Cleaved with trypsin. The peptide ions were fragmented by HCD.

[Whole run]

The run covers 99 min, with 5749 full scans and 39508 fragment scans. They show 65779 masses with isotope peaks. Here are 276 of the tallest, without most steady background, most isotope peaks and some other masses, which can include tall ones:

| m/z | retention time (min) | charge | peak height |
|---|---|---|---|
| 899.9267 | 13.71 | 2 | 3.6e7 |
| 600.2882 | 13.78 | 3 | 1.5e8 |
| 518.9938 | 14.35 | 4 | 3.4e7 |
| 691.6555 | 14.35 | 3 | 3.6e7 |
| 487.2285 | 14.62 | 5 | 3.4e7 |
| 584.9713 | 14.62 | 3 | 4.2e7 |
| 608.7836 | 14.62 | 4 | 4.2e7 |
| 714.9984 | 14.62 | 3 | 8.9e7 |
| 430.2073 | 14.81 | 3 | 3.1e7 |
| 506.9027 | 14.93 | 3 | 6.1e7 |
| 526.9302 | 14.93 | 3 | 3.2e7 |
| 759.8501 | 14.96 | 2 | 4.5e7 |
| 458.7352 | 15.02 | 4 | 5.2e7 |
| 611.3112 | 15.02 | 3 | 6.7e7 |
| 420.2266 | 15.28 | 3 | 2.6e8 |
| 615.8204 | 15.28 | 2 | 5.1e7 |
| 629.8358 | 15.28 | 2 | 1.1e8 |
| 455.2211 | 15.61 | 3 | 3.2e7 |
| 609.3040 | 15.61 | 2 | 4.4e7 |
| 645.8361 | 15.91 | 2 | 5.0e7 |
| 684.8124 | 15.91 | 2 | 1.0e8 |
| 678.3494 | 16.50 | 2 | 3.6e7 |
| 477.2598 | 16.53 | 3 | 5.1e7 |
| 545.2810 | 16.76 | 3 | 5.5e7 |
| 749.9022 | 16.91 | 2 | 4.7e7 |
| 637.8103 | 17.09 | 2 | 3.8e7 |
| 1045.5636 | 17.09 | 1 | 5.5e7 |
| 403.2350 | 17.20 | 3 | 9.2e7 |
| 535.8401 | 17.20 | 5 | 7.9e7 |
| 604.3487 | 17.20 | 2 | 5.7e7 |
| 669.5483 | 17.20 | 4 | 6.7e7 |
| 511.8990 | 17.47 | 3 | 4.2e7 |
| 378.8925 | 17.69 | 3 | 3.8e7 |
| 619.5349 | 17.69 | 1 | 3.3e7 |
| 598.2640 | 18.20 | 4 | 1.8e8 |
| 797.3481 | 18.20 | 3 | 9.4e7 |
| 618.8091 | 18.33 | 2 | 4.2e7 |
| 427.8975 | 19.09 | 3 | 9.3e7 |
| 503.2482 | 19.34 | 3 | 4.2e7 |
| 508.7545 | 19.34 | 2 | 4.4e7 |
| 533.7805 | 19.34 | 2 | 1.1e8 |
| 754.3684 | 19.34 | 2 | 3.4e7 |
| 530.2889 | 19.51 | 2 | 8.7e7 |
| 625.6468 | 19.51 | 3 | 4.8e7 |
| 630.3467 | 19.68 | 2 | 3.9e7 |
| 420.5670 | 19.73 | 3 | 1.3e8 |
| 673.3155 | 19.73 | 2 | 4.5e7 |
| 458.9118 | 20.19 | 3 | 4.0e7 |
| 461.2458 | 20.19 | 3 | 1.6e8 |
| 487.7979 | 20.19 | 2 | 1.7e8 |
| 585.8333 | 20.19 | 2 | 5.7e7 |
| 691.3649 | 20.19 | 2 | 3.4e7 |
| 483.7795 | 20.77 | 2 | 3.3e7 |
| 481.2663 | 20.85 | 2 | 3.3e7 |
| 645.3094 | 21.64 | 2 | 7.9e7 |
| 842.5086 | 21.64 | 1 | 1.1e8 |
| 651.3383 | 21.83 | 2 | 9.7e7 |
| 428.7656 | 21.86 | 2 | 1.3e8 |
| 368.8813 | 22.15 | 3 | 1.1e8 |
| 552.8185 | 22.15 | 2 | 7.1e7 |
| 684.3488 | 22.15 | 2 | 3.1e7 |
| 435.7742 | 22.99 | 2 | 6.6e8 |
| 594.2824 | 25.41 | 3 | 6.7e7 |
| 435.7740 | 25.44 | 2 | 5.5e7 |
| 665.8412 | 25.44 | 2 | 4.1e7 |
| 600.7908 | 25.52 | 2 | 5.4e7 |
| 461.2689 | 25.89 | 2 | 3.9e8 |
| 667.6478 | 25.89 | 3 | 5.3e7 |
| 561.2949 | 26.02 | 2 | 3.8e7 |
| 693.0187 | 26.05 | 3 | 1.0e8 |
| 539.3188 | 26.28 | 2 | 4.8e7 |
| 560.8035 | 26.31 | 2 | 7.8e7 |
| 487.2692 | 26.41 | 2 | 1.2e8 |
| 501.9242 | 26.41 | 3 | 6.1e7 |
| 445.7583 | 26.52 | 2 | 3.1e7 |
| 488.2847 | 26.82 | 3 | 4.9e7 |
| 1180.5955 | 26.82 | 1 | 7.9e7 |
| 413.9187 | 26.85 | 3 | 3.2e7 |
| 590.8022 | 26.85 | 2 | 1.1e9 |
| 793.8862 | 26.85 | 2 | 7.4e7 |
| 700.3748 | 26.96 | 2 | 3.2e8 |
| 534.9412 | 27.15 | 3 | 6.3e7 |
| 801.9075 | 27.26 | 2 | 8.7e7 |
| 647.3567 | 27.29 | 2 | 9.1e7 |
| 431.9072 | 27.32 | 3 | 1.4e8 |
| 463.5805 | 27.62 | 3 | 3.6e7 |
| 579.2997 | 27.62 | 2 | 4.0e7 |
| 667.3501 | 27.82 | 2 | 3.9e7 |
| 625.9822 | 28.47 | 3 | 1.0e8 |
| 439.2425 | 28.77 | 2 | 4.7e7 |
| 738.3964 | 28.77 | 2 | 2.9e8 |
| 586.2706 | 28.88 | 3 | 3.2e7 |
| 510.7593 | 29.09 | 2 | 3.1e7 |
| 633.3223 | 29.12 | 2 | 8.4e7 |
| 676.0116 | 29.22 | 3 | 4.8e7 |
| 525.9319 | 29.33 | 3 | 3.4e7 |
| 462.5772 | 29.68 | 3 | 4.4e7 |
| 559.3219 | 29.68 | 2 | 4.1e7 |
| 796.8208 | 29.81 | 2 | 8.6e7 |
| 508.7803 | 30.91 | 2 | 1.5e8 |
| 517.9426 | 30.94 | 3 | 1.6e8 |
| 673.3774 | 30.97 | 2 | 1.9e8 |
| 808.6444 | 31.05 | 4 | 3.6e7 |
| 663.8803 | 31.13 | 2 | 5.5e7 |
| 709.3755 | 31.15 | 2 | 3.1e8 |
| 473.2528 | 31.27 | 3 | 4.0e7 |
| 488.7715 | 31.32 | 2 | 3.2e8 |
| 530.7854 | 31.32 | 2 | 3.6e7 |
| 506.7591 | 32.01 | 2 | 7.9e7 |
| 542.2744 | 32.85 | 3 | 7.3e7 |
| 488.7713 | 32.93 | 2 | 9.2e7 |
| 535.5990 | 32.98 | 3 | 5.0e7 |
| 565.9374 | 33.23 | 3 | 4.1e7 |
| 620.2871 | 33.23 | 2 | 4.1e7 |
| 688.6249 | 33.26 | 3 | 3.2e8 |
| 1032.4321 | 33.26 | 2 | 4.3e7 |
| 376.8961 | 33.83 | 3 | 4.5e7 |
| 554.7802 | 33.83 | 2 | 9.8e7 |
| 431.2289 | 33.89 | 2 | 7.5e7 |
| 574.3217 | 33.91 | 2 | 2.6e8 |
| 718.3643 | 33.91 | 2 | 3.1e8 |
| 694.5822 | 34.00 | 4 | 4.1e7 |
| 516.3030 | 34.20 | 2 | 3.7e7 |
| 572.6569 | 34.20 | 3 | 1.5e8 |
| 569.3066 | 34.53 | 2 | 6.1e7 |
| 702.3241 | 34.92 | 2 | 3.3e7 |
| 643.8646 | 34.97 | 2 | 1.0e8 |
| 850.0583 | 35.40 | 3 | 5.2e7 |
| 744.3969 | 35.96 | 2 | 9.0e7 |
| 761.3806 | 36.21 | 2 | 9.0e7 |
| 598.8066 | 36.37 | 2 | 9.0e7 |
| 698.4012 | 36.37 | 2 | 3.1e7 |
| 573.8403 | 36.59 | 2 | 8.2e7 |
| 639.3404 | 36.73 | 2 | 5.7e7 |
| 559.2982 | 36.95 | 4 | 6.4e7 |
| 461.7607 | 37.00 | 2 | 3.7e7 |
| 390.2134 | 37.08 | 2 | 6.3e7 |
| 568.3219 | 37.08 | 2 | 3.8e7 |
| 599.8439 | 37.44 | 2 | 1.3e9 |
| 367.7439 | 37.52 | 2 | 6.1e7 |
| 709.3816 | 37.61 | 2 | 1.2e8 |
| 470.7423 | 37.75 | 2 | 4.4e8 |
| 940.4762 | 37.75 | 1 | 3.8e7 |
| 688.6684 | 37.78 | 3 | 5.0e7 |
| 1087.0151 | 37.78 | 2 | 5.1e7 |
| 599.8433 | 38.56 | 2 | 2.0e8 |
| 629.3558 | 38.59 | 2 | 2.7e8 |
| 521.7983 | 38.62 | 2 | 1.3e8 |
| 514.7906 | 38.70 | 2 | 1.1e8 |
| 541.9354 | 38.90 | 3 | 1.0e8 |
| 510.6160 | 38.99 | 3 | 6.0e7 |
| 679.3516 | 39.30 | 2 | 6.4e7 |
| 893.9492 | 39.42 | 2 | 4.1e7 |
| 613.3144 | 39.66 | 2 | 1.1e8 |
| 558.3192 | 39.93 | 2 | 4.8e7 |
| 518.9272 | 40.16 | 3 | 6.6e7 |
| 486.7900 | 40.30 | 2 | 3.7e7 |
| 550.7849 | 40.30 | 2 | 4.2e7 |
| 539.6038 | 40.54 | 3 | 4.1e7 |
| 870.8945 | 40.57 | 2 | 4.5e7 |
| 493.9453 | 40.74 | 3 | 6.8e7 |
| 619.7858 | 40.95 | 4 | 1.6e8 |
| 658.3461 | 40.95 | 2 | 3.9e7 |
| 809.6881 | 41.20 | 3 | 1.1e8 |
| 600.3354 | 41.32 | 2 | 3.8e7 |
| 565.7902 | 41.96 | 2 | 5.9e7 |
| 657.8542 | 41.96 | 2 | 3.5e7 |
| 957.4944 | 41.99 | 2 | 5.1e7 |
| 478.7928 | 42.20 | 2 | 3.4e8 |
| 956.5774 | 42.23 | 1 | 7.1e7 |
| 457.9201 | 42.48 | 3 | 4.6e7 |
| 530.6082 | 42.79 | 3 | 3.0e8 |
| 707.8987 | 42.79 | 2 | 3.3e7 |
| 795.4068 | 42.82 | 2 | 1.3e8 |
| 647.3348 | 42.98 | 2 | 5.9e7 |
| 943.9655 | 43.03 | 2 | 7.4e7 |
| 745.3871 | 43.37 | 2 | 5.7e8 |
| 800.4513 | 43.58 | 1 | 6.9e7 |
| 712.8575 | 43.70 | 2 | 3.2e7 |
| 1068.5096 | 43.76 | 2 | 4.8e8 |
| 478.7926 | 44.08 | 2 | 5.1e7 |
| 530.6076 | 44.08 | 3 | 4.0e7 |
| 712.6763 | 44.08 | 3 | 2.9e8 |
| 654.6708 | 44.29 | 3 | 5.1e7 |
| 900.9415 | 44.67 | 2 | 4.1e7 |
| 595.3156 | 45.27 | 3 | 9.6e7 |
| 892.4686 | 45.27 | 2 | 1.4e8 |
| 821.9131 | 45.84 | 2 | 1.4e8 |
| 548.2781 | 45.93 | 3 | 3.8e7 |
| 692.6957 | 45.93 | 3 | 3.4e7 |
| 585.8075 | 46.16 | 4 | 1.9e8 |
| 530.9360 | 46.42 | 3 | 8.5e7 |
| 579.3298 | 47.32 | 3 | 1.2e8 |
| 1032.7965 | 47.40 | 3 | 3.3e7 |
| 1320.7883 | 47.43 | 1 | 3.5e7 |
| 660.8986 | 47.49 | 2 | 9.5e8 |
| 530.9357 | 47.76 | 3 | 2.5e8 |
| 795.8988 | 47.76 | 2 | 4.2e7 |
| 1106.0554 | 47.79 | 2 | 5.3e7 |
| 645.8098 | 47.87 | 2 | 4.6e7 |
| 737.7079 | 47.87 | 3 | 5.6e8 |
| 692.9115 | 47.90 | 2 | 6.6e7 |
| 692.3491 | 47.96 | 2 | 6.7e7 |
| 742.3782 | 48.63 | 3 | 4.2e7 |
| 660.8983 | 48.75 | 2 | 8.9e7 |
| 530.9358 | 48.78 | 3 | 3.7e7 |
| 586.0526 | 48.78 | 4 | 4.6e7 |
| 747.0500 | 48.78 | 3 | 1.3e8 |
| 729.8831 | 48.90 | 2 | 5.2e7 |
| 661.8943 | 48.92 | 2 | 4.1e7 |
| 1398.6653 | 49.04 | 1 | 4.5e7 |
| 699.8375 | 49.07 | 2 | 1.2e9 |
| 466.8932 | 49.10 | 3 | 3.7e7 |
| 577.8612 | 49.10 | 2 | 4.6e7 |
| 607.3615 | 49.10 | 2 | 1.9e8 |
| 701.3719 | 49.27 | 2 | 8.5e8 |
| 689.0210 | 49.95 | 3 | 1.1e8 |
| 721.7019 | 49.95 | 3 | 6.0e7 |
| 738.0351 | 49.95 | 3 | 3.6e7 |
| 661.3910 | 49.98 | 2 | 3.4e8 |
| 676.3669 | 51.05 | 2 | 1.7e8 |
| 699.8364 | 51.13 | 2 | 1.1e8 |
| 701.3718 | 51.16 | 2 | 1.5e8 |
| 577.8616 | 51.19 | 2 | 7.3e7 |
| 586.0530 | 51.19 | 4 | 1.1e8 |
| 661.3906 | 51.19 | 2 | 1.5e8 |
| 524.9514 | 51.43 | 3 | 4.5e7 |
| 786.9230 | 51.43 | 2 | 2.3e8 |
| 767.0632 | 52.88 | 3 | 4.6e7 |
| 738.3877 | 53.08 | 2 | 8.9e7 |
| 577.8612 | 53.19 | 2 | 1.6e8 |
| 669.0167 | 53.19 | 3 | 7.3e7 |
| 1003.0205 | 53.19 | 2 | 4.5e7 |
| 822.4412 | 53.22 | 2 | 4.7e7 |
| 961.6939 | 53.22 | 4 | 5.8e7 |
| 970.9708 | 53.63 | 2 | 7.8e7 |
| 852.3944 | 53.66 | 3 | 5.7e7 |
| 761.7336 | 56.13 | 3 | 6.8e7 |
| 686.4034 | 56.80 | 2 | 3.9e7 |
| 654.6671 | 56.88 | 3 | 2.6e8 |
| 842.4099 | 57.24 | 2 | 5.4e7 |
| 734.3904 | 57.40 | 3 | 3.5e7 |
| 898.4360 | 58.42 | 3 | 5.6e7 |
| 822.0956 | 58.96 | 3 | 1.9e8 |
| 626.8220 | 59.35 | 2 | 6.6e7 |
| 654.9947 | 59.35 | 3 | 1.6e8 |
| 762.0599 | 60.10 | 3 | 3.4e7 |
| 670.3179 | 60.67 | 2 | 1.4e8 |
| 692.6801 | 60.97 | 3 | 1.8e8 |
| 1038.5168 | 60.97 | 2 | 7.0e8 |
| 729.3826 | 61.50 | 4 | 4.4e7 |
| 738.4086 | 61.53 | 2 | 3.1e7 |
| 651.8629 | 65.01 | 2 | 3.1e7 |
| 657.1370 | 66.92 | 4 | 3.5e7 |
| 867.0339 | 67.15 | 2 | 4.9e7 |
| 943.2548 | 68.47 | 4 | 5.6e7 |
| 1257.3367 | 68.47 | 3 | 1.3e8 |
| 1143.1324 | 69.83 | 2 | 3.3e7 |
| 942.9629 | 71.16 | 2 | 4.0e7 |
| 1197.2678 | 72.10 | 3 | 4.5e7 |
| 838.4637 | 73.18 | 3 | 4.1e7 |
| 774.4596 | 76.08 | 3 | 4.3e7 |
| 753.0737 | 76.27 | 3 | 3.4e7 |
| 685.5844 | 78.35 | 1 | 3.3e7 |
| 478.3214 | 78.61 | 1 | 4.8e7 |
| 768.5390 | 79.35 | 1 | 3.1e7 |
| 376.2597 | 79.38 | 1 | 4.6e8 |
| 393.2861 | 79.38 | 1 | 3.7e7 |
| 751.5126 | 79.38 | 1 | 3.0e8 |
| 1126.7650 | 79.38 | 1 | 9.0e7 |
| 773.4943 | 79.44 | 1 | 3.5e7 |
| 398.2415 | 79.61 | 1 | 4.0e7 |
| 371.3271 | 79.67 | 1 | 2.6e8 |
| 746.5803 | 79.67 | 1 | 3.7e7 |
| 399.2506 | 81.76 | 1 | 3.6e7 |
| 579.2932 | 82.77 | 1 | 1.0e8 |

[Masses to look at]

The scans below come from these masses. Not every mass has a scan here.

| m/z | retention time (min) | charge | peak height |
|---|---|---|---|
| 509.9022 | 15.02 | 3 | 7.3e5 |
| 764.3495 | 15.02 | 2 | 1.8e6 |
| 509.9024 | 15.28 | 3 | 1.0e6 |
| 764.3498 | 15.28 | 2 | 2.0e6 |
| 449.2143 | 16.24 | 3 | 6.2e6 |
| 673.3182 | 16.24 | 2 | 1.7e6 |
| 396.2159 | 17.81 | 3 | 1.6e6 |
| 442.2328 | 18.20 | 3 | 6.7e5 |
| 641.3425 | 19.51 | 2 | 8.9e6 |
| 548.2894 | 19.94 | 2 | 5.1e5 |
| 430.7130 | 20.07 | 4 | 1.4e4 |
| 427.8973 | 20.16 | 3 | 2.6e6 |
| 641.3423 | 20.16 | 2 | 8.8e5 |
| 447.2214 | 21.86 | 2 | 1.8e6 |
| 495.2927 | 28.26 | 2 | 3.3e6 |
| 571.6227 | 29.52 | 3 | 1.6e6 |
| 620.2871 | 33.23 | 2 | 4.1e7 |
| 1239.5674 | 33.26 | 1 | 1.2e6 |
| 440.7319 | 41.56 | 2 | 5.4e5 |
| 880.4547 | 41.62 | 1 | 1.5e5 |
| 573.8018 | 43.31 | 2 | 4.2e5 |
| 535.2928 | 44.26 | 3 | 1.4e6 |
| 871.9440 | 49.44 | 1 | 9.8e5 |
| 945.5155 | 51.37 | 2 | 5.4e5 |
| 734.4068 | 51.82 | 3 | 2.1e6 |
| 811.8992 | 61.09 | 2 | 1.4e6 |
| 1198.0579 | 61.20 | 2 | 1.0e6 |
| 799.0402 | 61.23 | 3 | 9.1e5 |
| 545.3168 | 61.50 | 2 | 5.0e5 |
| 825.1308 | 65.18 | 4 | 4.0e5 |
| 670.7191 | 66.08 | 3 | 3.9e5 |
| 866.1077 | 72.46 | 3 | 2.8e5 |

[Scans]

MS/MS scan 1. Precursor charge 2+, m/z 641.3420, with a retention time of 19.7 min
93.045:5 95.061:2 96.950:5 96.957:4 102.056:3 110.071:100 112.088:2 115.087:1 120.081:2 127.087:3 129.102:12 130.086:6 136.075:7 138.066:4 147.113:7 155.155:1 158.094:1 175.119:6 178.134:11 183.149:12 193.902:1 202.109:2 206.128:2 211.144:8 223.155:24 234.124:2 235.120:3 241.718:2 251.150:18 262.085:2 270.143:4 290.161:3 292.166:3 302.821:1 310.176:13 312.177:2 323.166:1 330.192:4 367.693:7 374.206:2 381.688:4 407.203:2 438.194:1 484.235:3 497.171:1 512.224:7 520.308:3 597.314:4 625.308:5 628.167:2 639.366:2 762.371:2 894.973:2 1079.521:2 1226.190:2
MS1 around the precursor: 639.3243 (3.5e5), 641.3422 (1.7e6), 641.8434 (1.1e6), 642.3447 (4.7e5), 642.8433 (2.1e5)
Sequences that fit:
1. HLSC[Propionamide]LHPIYK	75%
2. another sequence or form	25%
Ion assignments:
147.113 y1
310.176 y2
520.308 y4
251.150 b2
512.224 b4
625.308 b5
762.371 b6
381.688 b6²⁺
129.102 y1-H2O
130.086 y1-NH3
292.166 y2-H2O
223.155 a2
484.235 a4
597.314 a5
183.149 internal PI-CO
211.144 internal PI
235.120 internal HP
262.085 internal SC[Propionamide]
374.206 internal PIY
110.071 imm H
136.075 imm Y

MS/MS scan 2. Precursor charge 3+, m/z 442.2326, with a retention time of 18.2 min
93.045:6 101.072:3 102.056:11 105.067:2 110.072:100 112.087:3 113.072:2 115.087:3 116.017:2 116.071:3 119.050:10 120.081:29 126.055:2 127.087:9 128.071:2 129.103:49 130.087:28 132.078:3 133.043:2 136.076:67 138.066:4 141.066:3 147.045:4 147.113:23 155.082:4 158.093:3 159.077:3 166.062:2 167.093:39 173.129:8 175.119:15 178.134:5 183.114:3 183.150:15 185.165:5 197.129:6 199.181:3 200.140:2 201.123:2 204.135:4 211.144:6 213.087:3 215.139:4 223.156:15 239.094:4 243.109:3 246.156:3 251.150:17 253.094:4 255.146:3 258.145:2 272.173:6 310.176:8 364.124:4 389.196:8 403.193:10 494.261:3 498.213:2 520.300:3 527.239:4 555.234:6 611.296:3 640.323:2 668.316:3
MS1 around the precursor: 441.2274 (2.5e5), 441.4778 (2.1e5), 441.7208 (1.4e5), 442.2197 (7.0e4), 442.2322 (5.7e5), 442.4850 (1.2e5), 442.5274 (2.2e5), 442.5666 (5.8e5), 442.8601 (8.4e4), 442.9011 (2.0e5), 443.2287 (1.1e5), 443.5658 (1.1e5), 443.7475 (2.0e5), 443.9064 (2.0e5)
Sequences that fit:
1. HLSC[Carbamidomethyl]LH[Carbamidomethyl]PIYK	70%
2. another sequence or form	30%
Ion assignments:
147.113 y1
310.176 y2
494.261 y7²⁺
251.150 b2
498.213 b4
611.296 b5
403.193 b6²⁺
129.103 y1-H2O
130.087 y1-NH3
223.156 a2
173.129 internal LS-CO
183.114 internal LS-H2O
183.150 internal PI-CO
201.123 internal LS
211.144 internal PI
555.234 internal SC[Carbamidomethyl]LH[Carbamidomethyl]
110.072 imm H
133.043 imm C(cam)
136.076 imm Y

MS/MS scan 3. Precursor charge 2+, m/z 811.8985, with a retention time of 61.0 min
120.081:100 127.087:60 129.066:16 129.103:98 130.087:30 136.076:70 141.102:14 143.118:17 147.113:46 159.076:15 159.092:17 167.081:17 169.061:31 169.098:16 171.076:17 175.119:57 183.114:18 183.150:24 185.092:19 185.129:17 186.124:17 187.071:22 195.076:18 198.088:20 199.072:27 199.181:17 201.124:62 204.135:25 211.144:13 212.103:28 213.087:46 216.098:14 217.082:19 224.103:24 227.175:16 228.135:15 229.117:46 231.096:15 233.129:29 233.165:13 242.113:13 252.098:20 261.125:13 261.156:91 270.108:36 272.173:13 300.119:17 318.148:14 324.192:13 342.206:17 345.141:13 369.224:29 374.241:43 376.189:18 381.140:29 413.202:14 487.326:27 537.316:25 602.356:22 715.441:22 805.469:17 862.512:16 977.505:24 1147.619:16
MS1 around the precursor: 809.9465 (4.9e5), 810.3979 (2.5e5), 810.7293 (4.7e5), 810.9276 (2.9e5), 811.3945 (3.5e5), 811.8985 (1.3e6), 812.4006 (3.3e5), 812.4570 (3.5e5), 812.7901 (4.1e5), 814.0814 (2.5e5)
Sequences that fit:
1. EGTESEQFLDLLGGK	99%
Ion assignments:
147.113 y1
204.135 y2
261.156 y3
374.241 y4
487.326 y5
602.356 y6
715.441 y7
862.512 y8
187.071 b2
129.103 y1-H2O
130.087 y1-NH3
186.124 y2-H2O
169.061 b2-H2O
270.108 b3-H2O
159.076 a2
228.135 internal LGG
342.206 internal LDL
345.141 internal SEQ
376.189 internal FLD
120.081 imm F

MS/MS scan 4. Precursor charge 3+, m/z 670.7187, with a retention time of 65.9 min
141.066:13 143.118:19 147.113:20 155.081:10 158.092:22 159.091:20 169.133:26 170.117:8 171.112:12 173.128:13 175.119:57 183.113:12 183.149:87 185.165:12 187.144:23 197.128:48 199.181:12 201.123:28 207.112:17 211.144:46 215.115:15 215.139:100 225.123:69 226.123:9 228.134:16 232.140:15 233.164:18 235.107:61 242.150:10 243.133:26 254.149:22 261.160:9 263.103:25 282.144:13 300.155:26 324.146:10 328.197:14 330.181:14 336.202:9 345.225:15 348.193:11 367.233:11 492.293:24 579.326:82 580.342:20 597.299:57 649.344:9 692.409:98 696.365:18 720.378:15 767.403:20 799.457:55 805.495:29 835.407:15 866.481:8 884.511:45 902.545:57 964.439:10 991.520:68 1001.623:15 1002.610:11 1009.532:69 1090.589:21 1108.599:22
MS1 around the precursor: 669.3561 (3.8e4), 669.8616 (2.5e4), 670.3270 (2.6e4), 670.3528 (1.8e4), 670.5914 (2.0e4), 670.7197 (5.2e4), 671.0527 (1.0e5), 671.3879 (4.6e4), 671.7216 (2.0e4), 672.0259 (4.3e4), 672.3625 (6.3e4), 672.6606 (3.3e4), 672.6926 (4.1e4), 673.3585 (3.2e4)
Sequences that fit:
1. ELGLPVREDVPIISFIGR	99%
Ion assignments:
175.119 y1
232.140 y2
345.225 y3
492.293 y4
579.326 y5
692.409 y6
805.495 y7
902.545 y8
1001.623 y9
799.457 y14²⁺
884.511 y16²⁺
243.133 b2
300.155 b3
1009.532 b9
1108.599 b10
158.092 y1-NH3
215.115 y2-NH3
328.197 y3-NH3
225.123 b2-H2O
282.144 b3-H2O
991.520 b9-H2O
1090.589 b10-H2O
215.139 a2
143.118 internal LG-CO
169.133 internal PV-CO
171.112 internal LG
173.128 internal IS-CO
183.113 internal IS-H2O
183.149 internal LP-CO
197.128 internal PV
201.123 internal IS
207.112 internal SF-CO
211.144 internal LP
233.164 internal FI-CO
235.107 internal SF
261.160 internal FI
330.181 internal ISF-H2O
348.193 internal ISF
367.233 internal GLPV
597.299 internal PVRED
696.365 internal PVREDV

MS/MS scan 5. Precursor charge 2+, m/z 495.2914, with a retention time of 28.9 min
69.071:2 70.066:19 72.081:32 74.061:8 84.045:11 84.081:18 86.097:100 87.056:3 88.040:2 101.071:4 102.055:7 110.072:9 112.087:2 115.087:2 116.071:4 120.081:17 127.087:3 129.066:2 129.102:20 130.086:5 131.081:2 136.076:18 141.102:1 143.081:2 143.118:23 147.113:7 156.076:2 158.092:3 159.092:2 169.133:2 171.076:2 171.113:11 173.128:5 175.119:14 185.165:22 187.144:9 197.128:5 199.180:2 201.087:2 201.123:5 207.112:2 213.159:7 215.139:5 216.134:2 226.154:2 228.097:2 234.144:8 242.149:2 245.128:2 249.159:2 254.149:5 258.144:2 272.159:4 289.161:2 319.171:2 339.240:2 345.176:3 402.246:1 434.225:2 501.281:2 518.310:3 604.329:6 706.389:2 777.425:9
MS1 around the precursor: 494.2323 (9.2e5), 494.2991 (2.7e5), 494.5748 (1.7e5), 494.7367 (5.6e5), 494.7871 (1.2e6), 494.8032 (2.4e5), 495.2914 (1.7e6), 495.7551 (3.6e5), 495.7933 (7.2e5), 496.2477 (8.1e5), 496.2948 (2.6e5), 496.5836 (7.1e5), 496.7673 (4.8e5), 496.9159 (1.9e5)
Sequences that fit:
1. GLTIGLAESK at M+1	85%
2. another sequence or form	15%
Ion assignments:
147.113 y1
234.144 y2
434.225 y4
604.329 y6
171.113 b2
272.159 b3
129.102 y1-H2O
130.086 y1-NH3
216.134 y2-H2O
345.176 y3-H2O
254.149 b3-H2O
143.118 a2
242.149 internal GLA
74.061 imm T
84.045 imm E-H2O
84.081 imm K-NH3
86.097 imm L/I
102.055 imm E

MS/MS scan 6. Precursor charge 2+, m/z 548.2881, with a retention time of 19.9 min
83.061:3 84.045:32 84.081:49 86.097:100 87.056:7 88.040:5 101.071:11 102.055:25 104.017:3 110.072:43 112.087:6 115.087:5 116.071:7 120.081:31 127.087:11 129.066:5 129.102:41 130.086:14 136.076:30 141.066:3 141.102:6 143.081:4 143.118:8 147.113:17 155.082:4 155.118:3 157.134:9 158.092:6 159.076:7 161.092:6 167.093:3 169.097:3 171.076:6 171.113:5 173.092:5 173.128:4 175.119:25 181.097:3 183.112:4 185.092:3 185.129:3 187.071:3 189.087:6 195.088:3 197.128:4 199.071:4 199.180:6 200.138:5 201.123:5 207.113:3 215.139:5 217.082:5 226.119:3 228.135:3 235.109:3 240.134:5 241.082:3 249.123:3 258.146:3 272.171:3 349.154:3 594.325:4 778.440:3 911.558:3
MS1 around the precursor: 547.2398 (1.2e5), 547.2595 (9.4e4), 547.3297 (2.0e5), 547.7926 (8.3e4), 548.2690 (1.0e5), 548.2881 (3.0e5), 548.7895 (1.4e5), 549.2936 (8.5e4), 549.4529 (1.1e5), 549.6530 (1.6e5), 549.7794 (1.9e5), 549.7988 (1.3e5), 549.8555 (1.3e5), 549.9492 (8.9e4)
Sequences that fit:
1. TSEAIGYGAVK	90%
Ion assignments:
147.113 y1
594.325 y6
778.440 y8
189.087 b2
129.102 y1-H2O
130.086 y1-NH3
171.076 b2-H2O
161.092 a2
228.135 internal GAV
84.045 imm E-H2O
84.081 imm K-NH3
86.097 imm L/I
102.055 imm E
136.076 imm Y

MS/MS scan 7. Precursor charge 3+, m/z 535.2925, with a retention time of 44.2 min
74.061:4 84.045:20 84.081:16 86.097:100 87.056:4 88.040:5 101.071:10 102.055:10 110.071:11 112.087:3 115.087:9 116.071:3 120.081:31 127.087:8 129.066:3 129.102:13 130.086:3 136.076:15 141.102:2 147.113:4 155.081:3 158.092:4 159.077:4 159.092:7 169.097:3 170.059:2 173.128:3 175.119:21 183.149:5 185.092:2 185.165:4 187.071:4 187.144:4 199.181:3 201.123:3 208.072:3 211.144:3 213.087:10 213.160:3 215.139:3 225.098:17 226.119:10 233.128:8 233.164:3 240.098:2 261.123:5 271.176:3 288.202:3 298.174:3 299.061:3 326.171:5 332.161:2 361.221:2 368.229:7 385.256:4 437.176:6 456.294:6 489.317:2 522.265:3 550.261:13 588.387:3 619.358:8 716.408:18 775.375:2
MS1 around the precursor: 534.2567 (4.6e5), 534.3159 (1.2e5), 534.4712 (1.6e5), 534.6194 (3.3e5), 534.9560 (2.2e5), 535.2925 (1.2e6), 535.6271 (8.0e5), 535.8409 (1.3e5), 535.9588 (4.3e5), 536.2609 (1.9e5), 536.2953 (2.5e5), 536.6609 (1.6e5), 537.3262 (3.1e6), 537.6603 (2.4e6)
Sequences that fit:
1. SHPDIPQLPYAPLR	99%
Ion assignments:
175.119 y1
288.202 y2
385.256 y3
456.294 y4
619.358 y5
716.408 y6
225.098 b2
437.176 b4
550.261 b5
775.375 b7
158.092 y1-NH3
271.176 y2-NH3
368.229 y3-NH3
522.265 a5
141.102 internal AP-CO
169.097 internal AP
183.149 internal IP-CO
185.092 internal PD-CO
211.144 internal IP
213.087 internal PD
226.119 internal PQ
233.128 internal PY-CO
261.123 internal PY
326.171 internal PDI
332.161 internal PYA
84.045 imm Q-NH3
86.097 imm L/I
88.040 imm D
101.071 imm Q
110.071 imm H
112.087 imm R-NH3
136.076 imm Y

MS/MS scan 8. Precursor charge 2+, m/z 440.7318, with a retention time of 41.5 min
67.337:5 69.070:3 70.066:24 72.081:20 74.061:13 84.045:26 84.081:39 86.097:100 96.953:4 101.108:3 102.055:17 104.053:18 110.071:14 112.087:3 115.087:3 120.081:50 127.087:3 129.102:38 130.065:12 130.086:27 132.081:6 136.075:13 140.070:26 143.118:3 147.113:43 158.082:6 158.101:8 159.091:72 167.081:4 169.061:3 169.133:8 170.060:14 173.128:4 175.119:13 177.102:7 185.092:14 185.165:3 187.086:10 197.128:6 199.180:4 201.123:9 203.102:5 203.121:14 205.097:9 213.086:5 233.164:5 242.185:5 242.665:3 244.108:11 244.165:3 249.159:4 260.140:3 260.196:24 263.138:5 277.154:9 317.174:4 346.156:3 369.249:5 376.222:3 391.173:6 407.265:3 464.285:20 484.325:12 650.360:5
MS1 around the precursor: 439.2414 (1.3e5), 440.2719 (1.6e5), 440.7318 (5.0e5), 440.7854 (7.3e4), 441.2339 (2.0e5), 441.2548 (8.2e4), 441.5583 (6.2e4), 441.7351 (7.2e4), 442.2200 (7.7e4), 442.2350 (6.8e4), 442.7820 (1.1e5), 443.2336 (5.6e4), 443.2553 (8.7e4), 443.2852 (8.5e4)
Sequences that fit:
1. ETWGFLK	98%
Ion assignments:
147.113 y1
260.196 y2
407.265 y3
464.285 y4
650.360 y5
129.102 y1-H2O
130.086 y1-NH3
242.185 y2-H2O
317.174 y5-NH3²⁺
213.086 b2-H2O
102.055 a1
203.102 a2
177.102 internal GF-CO
205.097 internal GF
244.108 internal WG
391.173 internal WGF
74.061 imm T
84.045 imm E-H2O
84.081 imm K-NH3
86.097 imm L/I
101.108 imm K
120.081 imm F
159.091 imm W

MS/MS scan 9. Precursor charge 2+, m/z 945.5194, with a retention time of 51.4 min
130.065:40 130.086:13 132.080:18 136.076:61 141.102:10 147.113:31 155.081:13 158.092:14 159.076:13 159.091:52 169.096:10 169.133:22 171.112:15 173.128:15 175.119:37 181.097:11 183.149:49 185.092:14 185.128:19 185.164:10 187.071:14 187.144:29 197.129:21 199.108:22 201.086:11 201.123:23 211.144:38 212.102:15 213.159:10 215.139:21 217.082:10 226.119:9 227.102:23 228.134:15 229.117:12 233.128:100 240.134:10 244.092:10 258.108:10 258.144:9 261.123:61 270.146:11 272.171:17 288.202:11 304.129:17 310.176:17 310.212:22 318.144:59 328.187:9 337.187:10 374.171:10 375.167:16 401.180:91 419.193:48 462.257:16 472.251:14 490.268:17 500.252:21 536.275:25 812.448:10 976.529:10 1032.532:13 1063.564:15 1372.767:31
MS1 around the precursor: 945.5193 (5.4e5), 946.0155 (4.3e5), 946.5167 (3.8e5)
Sequences that fit:
1. PYGTVPIVSSTGGLVDTVK	90%
Ion assignments:
147.113 y1
462.257 y4
976.529 y10
1063.564 y11
1372.767 y14
261.123 b2
318.144 b3
419.193 b4
130.086 y1-NH3
401.180 b4-H2O
500.252 b5-H2O
233.128 a2
228.134 internal GGL
240.134 internal GTV-H2O
258.144 internal GTV
310.212 internal VPI
328.187 internal LVD
136.076 imm Y

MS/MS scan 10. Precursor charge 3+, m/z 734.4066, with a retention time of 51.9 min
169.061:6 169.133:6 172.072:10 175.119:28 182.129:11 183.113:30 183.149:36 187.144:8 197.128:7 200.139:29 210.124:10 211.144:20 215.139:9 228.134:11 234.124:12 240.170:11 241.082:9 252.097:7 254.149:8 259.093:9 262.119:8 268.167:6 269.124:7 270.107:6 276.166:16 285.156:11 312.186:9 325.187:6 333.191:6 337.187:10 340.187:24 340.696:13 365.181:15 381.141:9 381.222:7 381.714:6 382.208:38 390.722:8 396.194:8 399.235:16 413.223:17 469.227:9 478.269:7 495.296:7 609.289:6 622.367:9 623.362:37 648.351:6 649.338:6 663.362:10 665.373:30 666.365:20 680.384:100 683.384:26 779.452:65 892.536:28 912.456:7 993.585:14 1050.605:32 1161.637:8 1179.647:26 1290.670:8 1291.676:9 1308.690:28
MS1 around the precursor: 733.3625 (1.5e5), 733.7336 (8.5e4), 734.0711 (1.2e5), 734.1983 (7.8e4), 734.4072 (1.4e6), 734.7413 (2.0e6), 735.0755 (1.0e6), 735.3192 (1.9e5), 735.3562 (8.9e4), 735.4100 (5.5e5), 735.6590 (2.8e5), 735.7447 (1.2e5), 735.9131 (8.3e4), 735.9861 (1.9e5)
Sequences that fit:
1. QVK[Carbamyl]IGNPLEEGTLVGPLHTR	80%
2. [Carbamyl]-QVKIGNPLEEGTLVGPLHTR	5%
Ion assignments, taking the likeliest candidate:
175.119 y1
276.166 y2
413.223 y3
623.362 y5
312.186 y5²⁺
680.384 y6
340.696 y6²⁺
779.452 y7
892.536 y8
993.585 y9
1050.605 y10
1179.647 y11
1308.690 y12
228.134 b2
399.235 b3
683.384 b6
390.722 b7²⁺
663.362 y6-NH3
1161.637 y11-H2O
1290.670 y12-H2O
210.124 b2-H2O
381.222 b3-H2O
382.208 b3-NH3
495.296 b4-NH3
665.373 b6-H2O
333.191 b6-H2O²⁺
381.714 b7-H2O²⁺
1291.676 b12-H2O
200.139 a2
172.072 internal GN
183.149 internal PL-CO
187.144 internal TL-CO
197.128 internal TL-H2O
211.144 internal PL
215.139 internal TL
241.082 internal EE-H2O
254.149 internal VGP
259.093 internal EE
268.167 internal GPL
269.124 internal GNP
285.156 internal IGN
325.187 internal NPL
340.187 internal PLE
469.227 internal PLEE

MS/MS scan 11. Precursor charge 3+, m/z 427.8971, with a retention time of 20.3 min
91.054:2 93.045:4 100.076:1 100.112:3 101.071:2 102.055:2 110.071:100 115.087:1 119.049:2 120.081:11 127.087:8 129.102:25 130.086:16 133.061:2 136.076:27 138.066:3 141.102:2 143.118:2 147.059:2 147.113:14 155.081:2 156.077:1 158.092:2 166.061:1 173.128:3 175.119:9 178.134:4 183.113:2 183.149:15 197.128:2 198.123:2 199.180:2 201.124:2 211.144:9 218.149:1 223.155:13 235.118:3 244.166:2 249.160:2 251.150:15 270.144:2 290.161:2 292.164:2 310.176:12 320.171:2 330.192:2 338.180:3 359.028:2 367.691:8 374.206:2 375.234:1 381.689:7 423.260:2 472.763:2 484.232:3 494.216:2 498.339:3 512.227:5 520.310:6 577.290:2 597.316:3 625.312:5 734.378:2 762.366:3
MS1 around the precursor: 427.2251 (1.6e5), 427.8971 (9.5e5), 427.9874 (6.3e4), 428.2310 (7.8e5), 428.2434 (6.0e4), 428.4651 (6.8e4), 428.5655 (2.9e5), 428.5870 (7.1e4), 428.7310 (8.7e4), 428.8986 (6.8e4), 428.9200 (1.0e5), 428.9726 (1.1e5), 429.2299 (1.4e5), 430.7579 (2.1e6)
Sequences that fit:
1. HLSC[Propionamide]LHPIYK	90%
Ion assignments:
147.113 y1
310.176 y2
423.260 y3
520.310 y4
251.150 b2
338.180 b3
512.227 b4
625.312 b5
762.366 b6
381.689 b6²⁺
129.102 y1-H2O
130.086 y1-NH3
292.164 y2-H2O
320.171 b3-H2O
494.216 b4-H2O
223.155 a2
484.232 a4
597.316 a5
734.378 a6
173.128 internal LS-CO
183.113 internal LS-H2O
183.149 internal PI-CO
201.124 internal LS
211.144 internal PI
235.118 internal HP
374.206 internal PIY
110.071 imm H
136.076 imm Y

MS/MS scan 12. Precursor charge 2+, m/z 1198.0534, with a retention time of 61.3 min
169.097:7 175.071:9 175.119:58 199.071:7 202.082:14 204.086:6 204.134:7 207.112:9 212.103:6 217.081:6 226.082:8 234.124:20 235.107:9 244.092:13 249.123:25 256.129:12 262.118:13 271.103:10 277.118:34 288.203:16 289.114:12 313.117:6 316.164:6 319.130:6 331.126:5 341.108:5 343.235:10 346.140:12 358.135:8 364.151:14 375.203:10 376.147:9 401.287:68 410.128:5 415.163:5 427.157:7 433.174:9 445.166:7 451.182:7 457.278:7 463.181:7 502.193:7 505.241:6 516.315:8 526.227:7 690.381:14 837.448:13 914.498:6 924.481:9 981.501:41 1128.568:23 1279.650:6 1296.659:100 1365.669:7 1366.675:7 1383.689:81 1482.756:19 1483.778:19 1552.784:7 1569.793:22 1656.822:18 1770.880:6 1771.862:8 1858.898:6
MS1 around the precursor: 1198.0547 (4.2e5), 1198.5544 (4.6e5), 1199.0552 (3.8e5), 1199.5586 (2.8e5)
Sequences that fit:
1. FESSSSNSSVSPAFGSFSSDLLR	99%
Ion assignments:
175.119 y1
288.203 y2
401.287 y3
516.315 y4
690.381 y6
837.448 y7
924.481 y8
981.501 y9
1128.568 y10
1296.659 y12
1383.689 y13
1482.756 y14
1569.793 y15
1656.822 y16
1770.880 y17
277.118 b2
364.151 b3
451.182 b4
1365.669 y13-H2O
1366.675 y13-NH3
346.140 b3-H2O
433.174 b4-H2O
249.123 a2
169.097 internal PA
175.071 internal SS
199.071 internal ES-H2O
202.082 internal SN
207.112 internal SF-CO
217.081 internal ES
235.107 internal SF
256.129 internal SPA
271.103 internal SSN-H2O
289.114 internal SSN
316.164 internal PAF
376.147 internal SSSN

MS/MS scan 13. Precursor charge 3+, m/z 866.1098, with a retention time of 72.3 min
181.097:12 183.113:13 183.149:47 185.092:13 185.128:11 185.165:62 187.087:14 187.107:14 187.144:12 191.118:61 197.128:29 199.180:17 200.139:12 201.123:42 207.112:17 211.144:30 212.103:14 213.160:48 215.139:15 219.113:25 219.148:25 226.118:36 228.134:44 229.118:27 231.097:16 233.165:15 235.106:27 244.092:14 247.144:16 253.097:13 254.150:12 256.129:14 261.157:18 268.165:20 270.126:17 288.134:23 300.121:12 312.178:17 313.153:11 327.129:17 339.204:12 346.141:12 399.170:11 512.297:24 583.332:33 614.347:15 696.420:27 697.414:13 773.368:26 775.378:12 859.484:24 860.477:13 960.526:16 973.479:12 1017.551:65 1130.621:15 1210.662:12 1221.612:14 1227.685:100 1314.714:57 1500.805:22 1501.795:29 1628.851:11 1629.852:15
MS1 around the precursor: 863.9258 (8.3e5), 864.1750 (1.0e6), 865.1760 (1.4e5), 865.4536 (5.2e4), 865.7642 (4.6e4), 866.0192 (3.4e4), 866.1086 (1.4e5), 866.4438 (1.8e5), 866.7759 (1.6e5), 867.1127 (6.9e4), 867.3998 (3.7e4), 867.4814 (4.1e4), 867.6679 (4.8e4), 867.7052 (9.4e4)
Sequences that fit:
1. AFWTESFVQWSPLGTYLATVHR	90%
Ion assignments:
312.178 y2
512.297 y4
583.332 y5
696.420 y6
859.484 y7
960.526 y8
1017.551 y9
1130.621 y10
1227.685 y11
614.347 y11²⁺
1314.714 y12
1500.805 y13
1628.851 y14
219.113 b2
1210.662 y11-NH3
191.118 a2
268.165 internal PLG
1629.852 y14 isotope

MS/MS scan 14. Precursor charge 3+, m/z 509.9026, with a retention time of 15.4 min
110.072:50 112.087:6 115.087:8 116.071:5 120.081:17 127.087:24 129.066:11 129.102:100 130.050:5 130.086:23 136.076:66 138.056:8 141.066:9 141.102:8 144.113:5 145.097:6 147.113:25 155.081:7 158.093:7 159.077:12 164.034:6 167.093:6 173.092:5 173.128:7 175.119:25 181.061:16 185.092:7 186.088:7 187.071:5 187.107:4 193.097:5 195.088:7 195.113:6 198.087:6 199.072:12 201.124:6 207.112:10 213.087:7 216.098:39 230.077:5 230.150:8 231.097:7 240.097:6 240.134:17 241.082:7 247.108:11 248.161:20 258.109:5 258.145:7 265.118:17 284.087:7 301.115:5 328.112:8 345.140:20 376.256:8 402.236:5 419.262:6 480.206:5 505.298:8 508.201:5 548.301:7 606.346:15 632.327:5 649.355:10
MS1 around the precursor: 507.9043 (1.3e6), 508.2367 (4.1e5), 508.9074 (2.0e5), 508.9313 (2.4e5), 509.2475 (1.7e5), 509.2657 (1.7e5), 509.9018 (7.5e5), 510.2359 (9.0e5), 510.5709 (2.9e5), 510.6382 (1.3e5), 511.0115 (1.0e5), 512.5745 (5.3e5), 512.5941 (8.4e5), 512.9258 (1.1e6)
Sequences that fit:
1. SQEYANDATEK[Carbamyl]TK	90%
Ion assignments:
147.113 y1
248.161 y2
419.262 y3
548.301 y4
649.355 y5
216.098 b2
345.140 b3
508.201 b4
129.102 y1-H2O
130.086 y1-NH3
230.150 y2-H2O
116.071 y2-NH3²⁺
402.236 y3-NH3
632.327 y5-NH3
198.087 b2-H2O
199.072 b2-NH3
328.112 b3-NH3
480.206 a4
301.115 internal AND
136.076 imm Y

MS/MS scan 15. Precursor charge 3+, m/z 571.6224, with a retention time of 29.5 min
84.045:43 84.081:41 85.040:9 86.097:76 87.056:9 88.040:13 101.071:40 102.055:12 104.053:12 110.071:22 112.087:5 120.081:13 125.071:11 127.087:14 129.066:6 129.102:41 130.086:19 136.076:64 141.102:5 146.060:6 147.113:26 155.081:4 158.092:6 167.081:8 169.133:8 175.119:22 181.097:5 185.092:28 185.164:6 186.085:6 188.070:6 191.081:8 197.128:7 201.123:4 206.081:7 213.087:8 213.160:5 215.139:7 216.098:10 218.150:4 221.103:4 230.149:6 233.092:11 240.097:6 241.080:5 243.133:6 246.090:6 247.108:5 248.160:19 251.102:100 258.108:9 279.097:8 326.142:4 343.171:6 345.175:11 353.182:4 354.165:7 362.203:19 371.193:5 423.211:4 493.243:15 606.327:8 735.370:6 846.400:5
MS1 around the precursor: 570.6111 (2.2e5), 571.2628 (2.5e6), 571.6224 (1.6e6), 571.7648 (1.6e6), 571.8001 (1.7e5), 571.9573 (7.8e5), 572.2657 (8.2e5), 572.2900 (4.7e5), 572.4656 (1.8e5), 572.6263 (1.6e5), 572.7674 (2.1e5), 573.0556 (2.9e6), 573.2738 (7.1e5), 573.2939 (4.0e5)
Sequences that fit:
1. DPPVM[Oxidation]HITDLTTASAK	60%
2. another sequence or form	40%
Ion assignments:
147.113 y1
218.150 y2
213.087 b2
129.102 y1-H2O
130.086 y1-NH3
201.123 y2-NH3
88.040 a1
185.092 a2
84.081 imm K-NH3
86.097 imm L/I
104.053 imm M
110.071 imm H
Looks chimeric with: DYQELMNTK (2+), giving y2 248.160, b2 279.097, y3 362.203, y4 493.243, y5 606.327, y6 735.370

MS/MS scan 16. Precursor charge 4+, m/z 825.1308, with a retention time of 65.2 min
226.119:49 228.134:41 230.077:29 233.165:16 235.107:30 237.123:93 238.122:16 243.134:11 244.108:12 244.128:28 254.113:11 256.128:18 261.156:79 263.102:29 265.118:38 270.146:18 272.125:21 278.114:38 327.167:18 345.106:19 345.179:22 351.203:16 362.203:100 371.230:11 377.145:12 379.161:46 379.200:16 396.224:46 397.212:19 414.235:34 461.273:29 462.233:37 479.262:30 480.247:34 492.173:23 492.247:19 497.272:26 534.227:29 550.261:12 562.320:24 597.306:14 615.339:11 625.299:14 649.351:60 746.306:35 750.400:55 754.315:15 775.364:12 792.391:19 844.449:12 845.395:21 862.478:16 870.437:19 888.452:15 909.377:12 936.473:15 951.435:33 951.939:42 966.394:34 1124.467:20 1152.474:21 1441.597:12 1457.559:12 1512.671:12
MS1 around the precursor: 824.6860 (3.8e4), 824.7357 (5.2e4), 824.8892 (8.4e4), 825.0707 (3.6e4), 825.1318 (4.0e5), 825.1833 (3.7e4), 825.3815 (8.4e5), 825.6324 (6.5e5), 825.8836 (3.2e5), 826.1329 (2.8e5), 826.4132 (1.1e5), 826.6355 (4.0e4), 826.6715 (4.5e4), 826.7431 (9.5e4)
Sequences that fit:
1. ELK[Carbamyl]TYNIFDNDPDFRDDYGWTSTVTNK	35%
2. another sequence or form	65%
Ion assignments:
261.156 y2
362.203 y3
461.273 y4
562.320 y5
649.351 y6
750.400 y7
936.473 y8
845.395 y14²⁺
951.435 y16²⁺
243.134 b2
414.235 b3
792.391 b6
244.128 y2-NH3
345.179 y3-NH3
396.224 b3-H2O
397.212 b3-NH3
497.272 b4-H2O
775.364 b6-NH3
888.452 b7-NH3
345.106 internal DND
377.145 internal FDN
379.161 internal TYN
492.173 internal FDND
492.247 internal TYNI
534.227 internal DFRD
550.261 internal K[Carbamyl]TYN
746.306 internal PDFRDD
951.939 y16²⁺ isotope

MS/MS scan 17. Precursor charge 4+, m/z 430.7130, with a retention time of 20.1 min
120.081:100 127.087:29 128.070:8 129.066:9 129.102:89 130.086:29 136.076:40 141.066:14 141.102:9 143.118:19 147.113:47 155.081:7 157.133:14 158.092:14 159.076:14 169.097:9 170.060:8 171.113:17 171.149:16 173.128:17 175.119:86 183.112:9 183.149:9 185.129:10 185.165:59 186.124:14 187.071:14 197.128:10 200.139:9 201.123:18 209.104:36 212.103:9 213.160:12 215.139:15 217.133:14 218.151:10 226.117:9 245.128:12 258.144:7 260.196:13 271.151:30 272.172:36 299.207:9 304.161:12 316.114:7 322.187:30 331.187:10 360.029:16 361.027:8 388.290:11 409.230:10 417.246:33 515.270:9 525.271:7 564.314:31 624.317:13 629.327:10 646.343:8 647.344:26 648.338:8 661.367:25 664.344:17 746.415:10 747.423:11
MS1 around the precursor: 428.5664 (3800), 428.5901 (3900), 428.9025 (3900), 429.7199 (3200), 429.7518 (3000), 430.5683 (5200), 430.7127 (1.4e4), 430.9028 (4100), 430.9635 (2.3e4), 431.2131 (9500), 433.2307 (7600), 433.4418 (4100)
Sequences that fit:
1. AHLPSFAAN[Deamidated]GESQHPR	25%
2. AHLPSFAANGESQHPR at M+1	15%
3. another sequence or form	60%
Ion assignments, taking the likeliest candidate:
175.119 y1
272.172 y2
409.230 y3
624.317 y5
209.104 b2
322.187 b3
158.092 y1-NH3
120.081 imm F

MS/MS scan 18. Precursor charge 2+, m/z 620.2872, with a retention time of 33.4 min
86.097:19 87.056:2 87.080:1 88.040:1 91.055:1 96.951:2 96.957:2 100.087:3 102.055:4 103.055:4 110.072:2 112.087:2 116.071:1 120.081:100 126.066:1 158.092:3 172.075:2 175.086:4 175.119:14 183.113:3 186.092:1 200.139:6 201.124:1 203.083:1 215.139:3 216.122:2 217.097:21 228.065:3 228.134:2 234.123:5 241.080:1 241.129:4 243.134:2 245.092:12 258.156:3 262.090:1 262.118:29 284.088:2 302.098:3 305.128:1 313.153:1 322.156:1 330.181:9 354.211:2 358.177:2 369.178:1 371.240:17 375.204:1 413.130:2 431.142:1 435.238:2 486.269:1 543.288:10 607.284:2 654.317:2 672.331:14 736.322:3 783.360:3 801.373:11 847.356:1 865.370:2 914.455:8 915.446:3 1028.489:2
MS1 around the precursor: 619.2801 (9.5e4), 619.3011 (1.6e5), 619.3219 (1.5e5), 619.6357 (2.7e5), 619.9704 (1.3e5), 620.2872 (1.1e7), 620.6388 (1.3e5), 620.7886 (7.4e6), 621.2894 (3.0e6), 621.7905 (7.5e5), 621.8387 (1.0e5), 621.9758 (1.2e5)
Sequences that fit:
1. FNLEEGDIM[Oxidation]R	99%
Ion assignments:
175.119 y1
322.156 y2
435.238 y3
607.284 y5
736.322 y6
865.370 y7
262.118 b2
375.204 b3
158.092 y1-NH3
258.156 y2-CH4SO
305.128 y2-NH3
371.240 y3-CH4SO
486.269 y4-CH4SO
543.288 y5-CH4SO
672.331 y6-CH4SO
801.373 y7-CH4SO
847.356 y7-H2O
914.455 y8-CH4SO
245.092 b2-NH3
358.177 b3-NH3
234.123 a2
200.139 internal NL-CO
215.139 internal LE-CO
228.134 internal NL
243.134 internal LE
284.088 internal EGD-H2O
302.098 internal EGD
431.142 internal EEGD
86.097 imm L/I
87.056 imm N
88.040 imm D
102.055 imm E
112.087 imm R-NH3
120.081 imm F

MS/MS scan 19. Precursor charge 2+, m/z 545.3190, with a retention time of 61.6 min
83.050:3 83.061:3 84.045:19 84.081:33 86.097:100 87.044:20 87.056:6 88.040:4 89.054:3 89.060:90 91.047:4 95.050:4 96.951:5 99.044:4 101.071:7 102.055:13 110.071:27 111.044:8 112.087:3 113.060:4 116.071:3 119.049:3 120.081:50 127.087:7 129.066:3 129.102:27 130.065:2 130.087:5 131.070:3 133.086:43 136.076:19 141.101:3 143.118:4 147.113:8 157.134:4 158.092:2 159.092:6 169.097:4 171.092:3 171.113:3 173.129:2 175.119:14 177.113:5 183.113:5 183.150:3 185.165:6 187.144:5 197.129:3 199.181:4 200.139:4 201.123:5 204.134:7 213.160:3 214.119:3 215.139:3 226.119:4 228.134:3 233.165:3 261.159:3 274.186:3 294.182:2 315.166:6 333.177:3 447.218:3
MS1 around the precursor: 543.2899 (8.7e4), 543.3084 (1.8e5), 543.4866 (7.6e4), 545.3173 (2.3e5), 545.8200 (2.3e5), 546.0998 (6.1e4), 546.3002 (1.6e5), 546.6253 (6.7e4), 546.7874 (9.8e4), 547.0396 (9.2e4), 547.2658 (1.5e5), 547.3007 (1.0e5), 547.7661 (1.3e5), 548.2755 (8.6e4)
Sequences that fit: none found

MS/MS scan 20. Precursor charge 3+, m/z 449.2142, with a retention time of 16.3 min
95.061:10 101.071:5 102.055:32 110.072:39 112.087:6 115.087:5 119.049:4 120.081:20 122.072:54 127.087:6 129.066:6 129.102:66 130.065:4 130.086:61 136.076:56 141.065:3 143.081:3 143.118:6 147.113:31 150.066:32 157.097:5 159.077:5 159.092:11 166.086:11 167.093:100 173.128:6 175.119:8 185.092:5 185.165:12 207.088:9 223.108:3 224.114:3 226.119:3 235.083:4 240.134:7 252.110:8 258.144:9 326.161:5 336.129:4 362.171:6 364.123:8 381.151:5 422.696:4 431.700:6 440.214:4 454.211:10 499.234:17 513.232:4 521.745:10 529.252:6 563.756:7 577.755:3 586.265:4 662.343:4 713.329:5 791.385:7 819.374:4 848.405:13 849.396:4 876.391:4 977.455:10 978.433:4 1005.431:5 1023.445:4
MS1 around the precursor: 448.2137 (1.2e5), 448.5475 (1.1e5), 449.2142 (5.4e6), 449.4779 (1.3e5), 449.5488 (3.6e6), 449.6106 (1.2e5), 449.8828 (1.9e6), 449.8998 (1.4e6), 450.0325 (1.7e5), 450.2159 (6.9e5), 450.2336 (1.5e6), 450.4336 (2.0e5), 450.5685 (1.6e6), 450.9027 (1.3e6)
Sequences that fit:
1. RHGEWGPSYEK	85%
2. another sequence or form	15%
Ion assignments:
147.113 y1
362.171 b6²⁺
454.211 b8²⁺
129.102 y1-H2O
130.086 y1-NH3
258.144 y2-H2O
848.405 y7-H2O
977.455 y8-H2O
978.433 y8-NH3
586.265 y10-H2O²⁺
167.093 b3-H2O²⁺
157.097 internal PS-CO
185.092 internal PS
102.055 imm E
110.072 imm H
112.087 imm R-NH3
136.076 imm Y
159.092 imm W

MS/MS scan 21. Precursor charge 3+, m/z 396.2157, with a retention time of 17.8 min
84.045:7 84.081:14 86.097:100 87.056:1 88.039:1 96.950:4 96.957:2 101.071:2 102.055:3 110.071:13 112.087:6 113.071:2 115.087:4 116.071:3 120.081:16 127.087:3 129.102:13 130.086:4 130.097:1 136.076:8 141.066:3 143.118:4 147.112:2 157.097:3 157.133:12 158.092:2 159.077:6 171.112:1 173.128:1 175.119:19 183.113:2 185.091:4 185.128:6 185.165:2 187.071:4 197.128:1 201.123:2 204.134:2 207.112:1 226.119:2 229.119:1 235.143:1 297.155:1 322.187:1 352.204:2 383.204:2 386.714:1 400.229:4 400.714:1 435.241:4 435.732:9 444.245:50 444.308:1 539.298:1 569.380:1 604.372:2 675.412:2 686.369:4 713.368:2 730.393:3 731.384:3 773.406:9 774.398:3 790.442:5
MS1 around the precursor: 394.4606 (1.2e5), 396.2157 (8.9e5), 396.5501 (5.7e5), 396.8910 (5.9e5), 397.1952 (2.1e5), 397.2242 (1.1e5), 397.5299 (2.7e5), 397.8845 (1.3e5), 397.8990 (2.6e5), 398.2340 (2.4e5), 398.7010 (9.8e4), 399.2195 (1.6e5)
Sequences that fit:
1. LADPSFRPQR	90%
Ion assignments:
175.119 y1
400.229 y3
352.204 y5²⁺
444.245 y7²⁺
185.128 b2
158.092 y1-NH3
383.204 y3-NH3
686.369 y5-NH3
773.406 y6-NH3
386.714 y6-H2O²⁺
435.241 y7-H2O²⁺
435.732 y7-NH3²⁺
157.133 a2
157.097 internal PS-CO
159.077 internal AD-CO
185.091 internal PS
187.071 internal AD
226.119 internal PQ
713.368 internal PSFRPQ
84.045 imm Q-NH3
86.097 imm L/I
88.039 imm D
101.071 imm Q
112.087 imm R-NH3
120.081 imm F

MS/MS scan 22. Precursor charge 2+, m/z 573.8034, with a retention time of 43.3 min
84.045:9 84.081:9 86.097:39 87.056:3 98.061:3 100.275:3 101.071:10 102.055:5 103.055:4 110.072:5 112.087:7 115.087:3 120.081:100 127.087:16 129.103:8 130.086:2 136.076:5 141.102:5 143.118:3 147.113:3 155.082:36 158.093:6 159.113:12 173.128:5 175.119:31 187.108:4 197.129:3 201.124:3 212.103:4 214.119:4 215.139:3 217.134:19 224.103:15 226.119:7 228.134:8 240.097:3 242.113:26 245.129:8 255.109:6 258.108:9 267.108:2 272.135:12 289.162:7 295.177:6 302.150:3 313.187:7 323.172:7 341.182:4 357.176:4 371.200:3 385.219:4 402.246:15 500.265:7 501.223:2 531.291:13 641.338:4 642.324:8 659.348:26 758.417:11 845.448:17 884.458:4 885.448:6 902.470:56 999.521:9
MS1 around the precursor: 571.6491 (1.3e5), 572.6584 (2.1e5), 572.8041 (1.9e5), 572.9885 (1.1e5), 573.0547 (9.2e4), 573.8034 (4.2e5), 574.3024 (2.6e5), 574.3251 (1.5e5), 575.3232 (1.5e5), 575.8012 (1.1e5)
Sequences that fit:
1. FPGSVQEINR	90%
Ion assignments:
175.119 y1
289.162 y2
402.246 y3
531.291 y4
659.348 y5
758.417 y6
845.448 y7
902.470 y8
999.521 y9
500.265 y9²⁺
245.129 b2
302.150 b3
158.093 y1-NH3
272.135 y2-NH3
385.219 y3-NH3
641.338 y5-H2O
642.324 y5-NH3
371.200 y6-NH3²⁺
884.458 y8-H2O
885.448 y8-NH3
217.134 a2
127.087 internal PG-CO
155.082 internal PG
159.113 internal SV-CO
187.108 internal SV
224.103 internal PGS-H2O
228.134 internal VQ
240.097 internal QE-H2O
242.113 internal PGS
258.108 internal QE
341.182 internal PGSV
357.176 internal VQE
84.045 imm E-H2O
86.097 imm L/I
87.056 imm N
101.071 imm Q
102.055 imm E
112.087 imm R-NH3
120.081 imm F

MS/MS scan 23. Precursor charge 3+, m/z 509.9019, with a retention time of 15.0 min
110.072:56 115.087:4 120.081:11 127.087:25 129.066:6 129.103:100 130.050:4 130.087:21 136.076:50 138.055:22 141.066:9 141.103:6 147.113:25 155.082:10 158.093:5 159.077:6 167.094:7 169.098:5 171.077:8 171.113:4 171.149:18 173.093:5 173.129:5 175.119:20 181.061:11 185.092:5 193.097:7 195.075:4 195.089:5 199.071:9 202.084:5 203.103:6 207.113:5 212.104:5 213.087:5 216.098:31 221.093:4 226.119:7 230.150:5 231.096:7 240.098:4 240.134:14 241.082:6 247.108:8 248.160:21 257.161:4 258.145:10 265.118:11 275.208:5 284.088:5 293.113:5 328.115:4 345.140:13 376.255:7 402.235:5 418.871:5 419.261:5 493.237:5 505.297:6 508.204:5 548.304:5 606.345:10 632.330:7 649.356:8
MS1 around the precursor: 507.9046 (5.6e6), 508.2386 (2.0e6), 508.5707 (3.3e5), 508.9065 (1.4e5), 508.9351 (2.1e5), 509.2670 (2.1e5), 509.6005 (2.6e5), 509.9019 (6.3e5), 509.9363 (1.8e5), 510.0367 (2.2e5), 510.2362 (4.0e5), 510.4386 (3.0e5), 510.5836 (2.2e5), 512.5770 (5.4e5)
The same precursor as scan 14 and at about the same time. The peaks in common include that scan's b2, b3, b4, y1, y2, y3, y4 and y5.
Sequences that fit:
1. SQEYANDATEK[Carbamyl]TK	90%
Ion assignments:
147.113 y1
248.160 y2
419.261 y3
548.304 y4
649.356 y5
216.098 b2
345.140 b3
508.204 b4
129.103 y1-H2O
130.087 y1-NH3
230.150 y2-H2O
402.235 y3-NH3
632.330 y5-NH3
199.071 b2-NH3
328.115 b3-NH3
136.076 imm Y

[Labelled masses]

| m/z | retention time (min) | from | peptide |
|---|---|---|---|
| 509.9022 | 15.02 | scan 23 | SQEYANDATEK[Carbamyl]TK |
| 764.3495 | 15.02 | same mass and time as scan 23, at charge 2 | SQEYANDATEK[Carbamyl]TK |
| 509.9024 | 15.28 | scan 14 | SQEYANDATEK[Carbamyl]TK |
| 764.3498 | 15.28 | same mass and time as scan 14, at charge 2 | SQEYANDATEK[Carbamyl]TK |
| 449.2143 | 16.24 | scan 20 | RHGEWGPSYEK |
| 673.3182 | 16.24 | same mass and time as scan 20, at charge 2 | RHGEWGPSYEK |
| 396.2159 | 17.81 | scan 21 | LADPSFRPQR |
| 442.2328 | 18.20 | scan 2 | HLSC[Carbamidomethyl]LH[Carbamidomethyl]PIYK (uncertain) |
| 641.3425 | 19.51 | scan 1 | HLSC[Propionamide]LHPIYK (uncertain) |
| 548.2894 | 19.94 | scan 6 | TSEAIGYGAVK |
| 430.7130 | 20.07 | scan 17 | AHLPSFAAN[Deamidated]GESQHPR (only a guess) |
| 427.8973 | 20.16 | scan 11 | HLSC[Propionamide]LHPIYK |
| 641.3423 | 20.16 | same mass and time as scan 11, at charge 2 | HLSC[Propionamide]LHPIYK |
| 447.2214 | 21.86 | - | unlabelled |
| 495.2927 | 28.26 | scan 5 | GLTIGLAESK at M+1 |
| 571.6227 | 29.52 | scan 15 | DPPVM[Oxidation]HITDLTTASAK (uncertain) |
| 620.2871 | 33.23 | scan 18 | FNLEEGDIM[Oxidation]R |
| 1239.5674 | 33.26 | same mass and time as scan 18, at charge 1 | FNLEEGDIM[Oxidation]R |
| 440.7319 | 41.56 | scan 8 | ETWGFLK |
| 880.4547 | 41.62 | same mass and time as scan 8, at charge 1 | ETWGFLK |
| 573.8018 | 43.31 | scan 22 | FPGSVQEINR |
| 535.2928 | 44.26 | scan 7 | SHPDIPQLPYAPLR |
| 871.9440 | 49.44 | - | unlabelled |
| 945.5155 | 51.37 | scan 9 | PYGTVPIVSSTGGLVDTVK |
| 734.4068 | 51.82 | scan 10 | QVK[Carbamyl]IGNPLEEGTLVGPLHTR (site uncertain) |
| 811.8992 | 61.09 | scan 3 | EGTESEQFLDLLGGK |
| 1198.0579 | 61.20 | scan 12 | FESSSSNSSVSPAFGSFSSDLLR |
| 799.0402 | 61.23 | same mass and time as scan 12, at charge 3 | FESSSSNSSVSPAFGSFSSDLLR |
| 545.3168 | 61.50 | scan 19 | unlabelled |
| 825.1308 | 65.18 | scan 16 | ELK[Carbamyl]TYNIFDNDPDFRDDYGWTSTVTNK (only a guess) |
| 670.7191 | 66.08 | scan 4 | ELGLPVREDVPIISFIGR |
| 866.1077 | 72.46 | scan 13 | AFWTESFVQWSPLGTYLATVHR |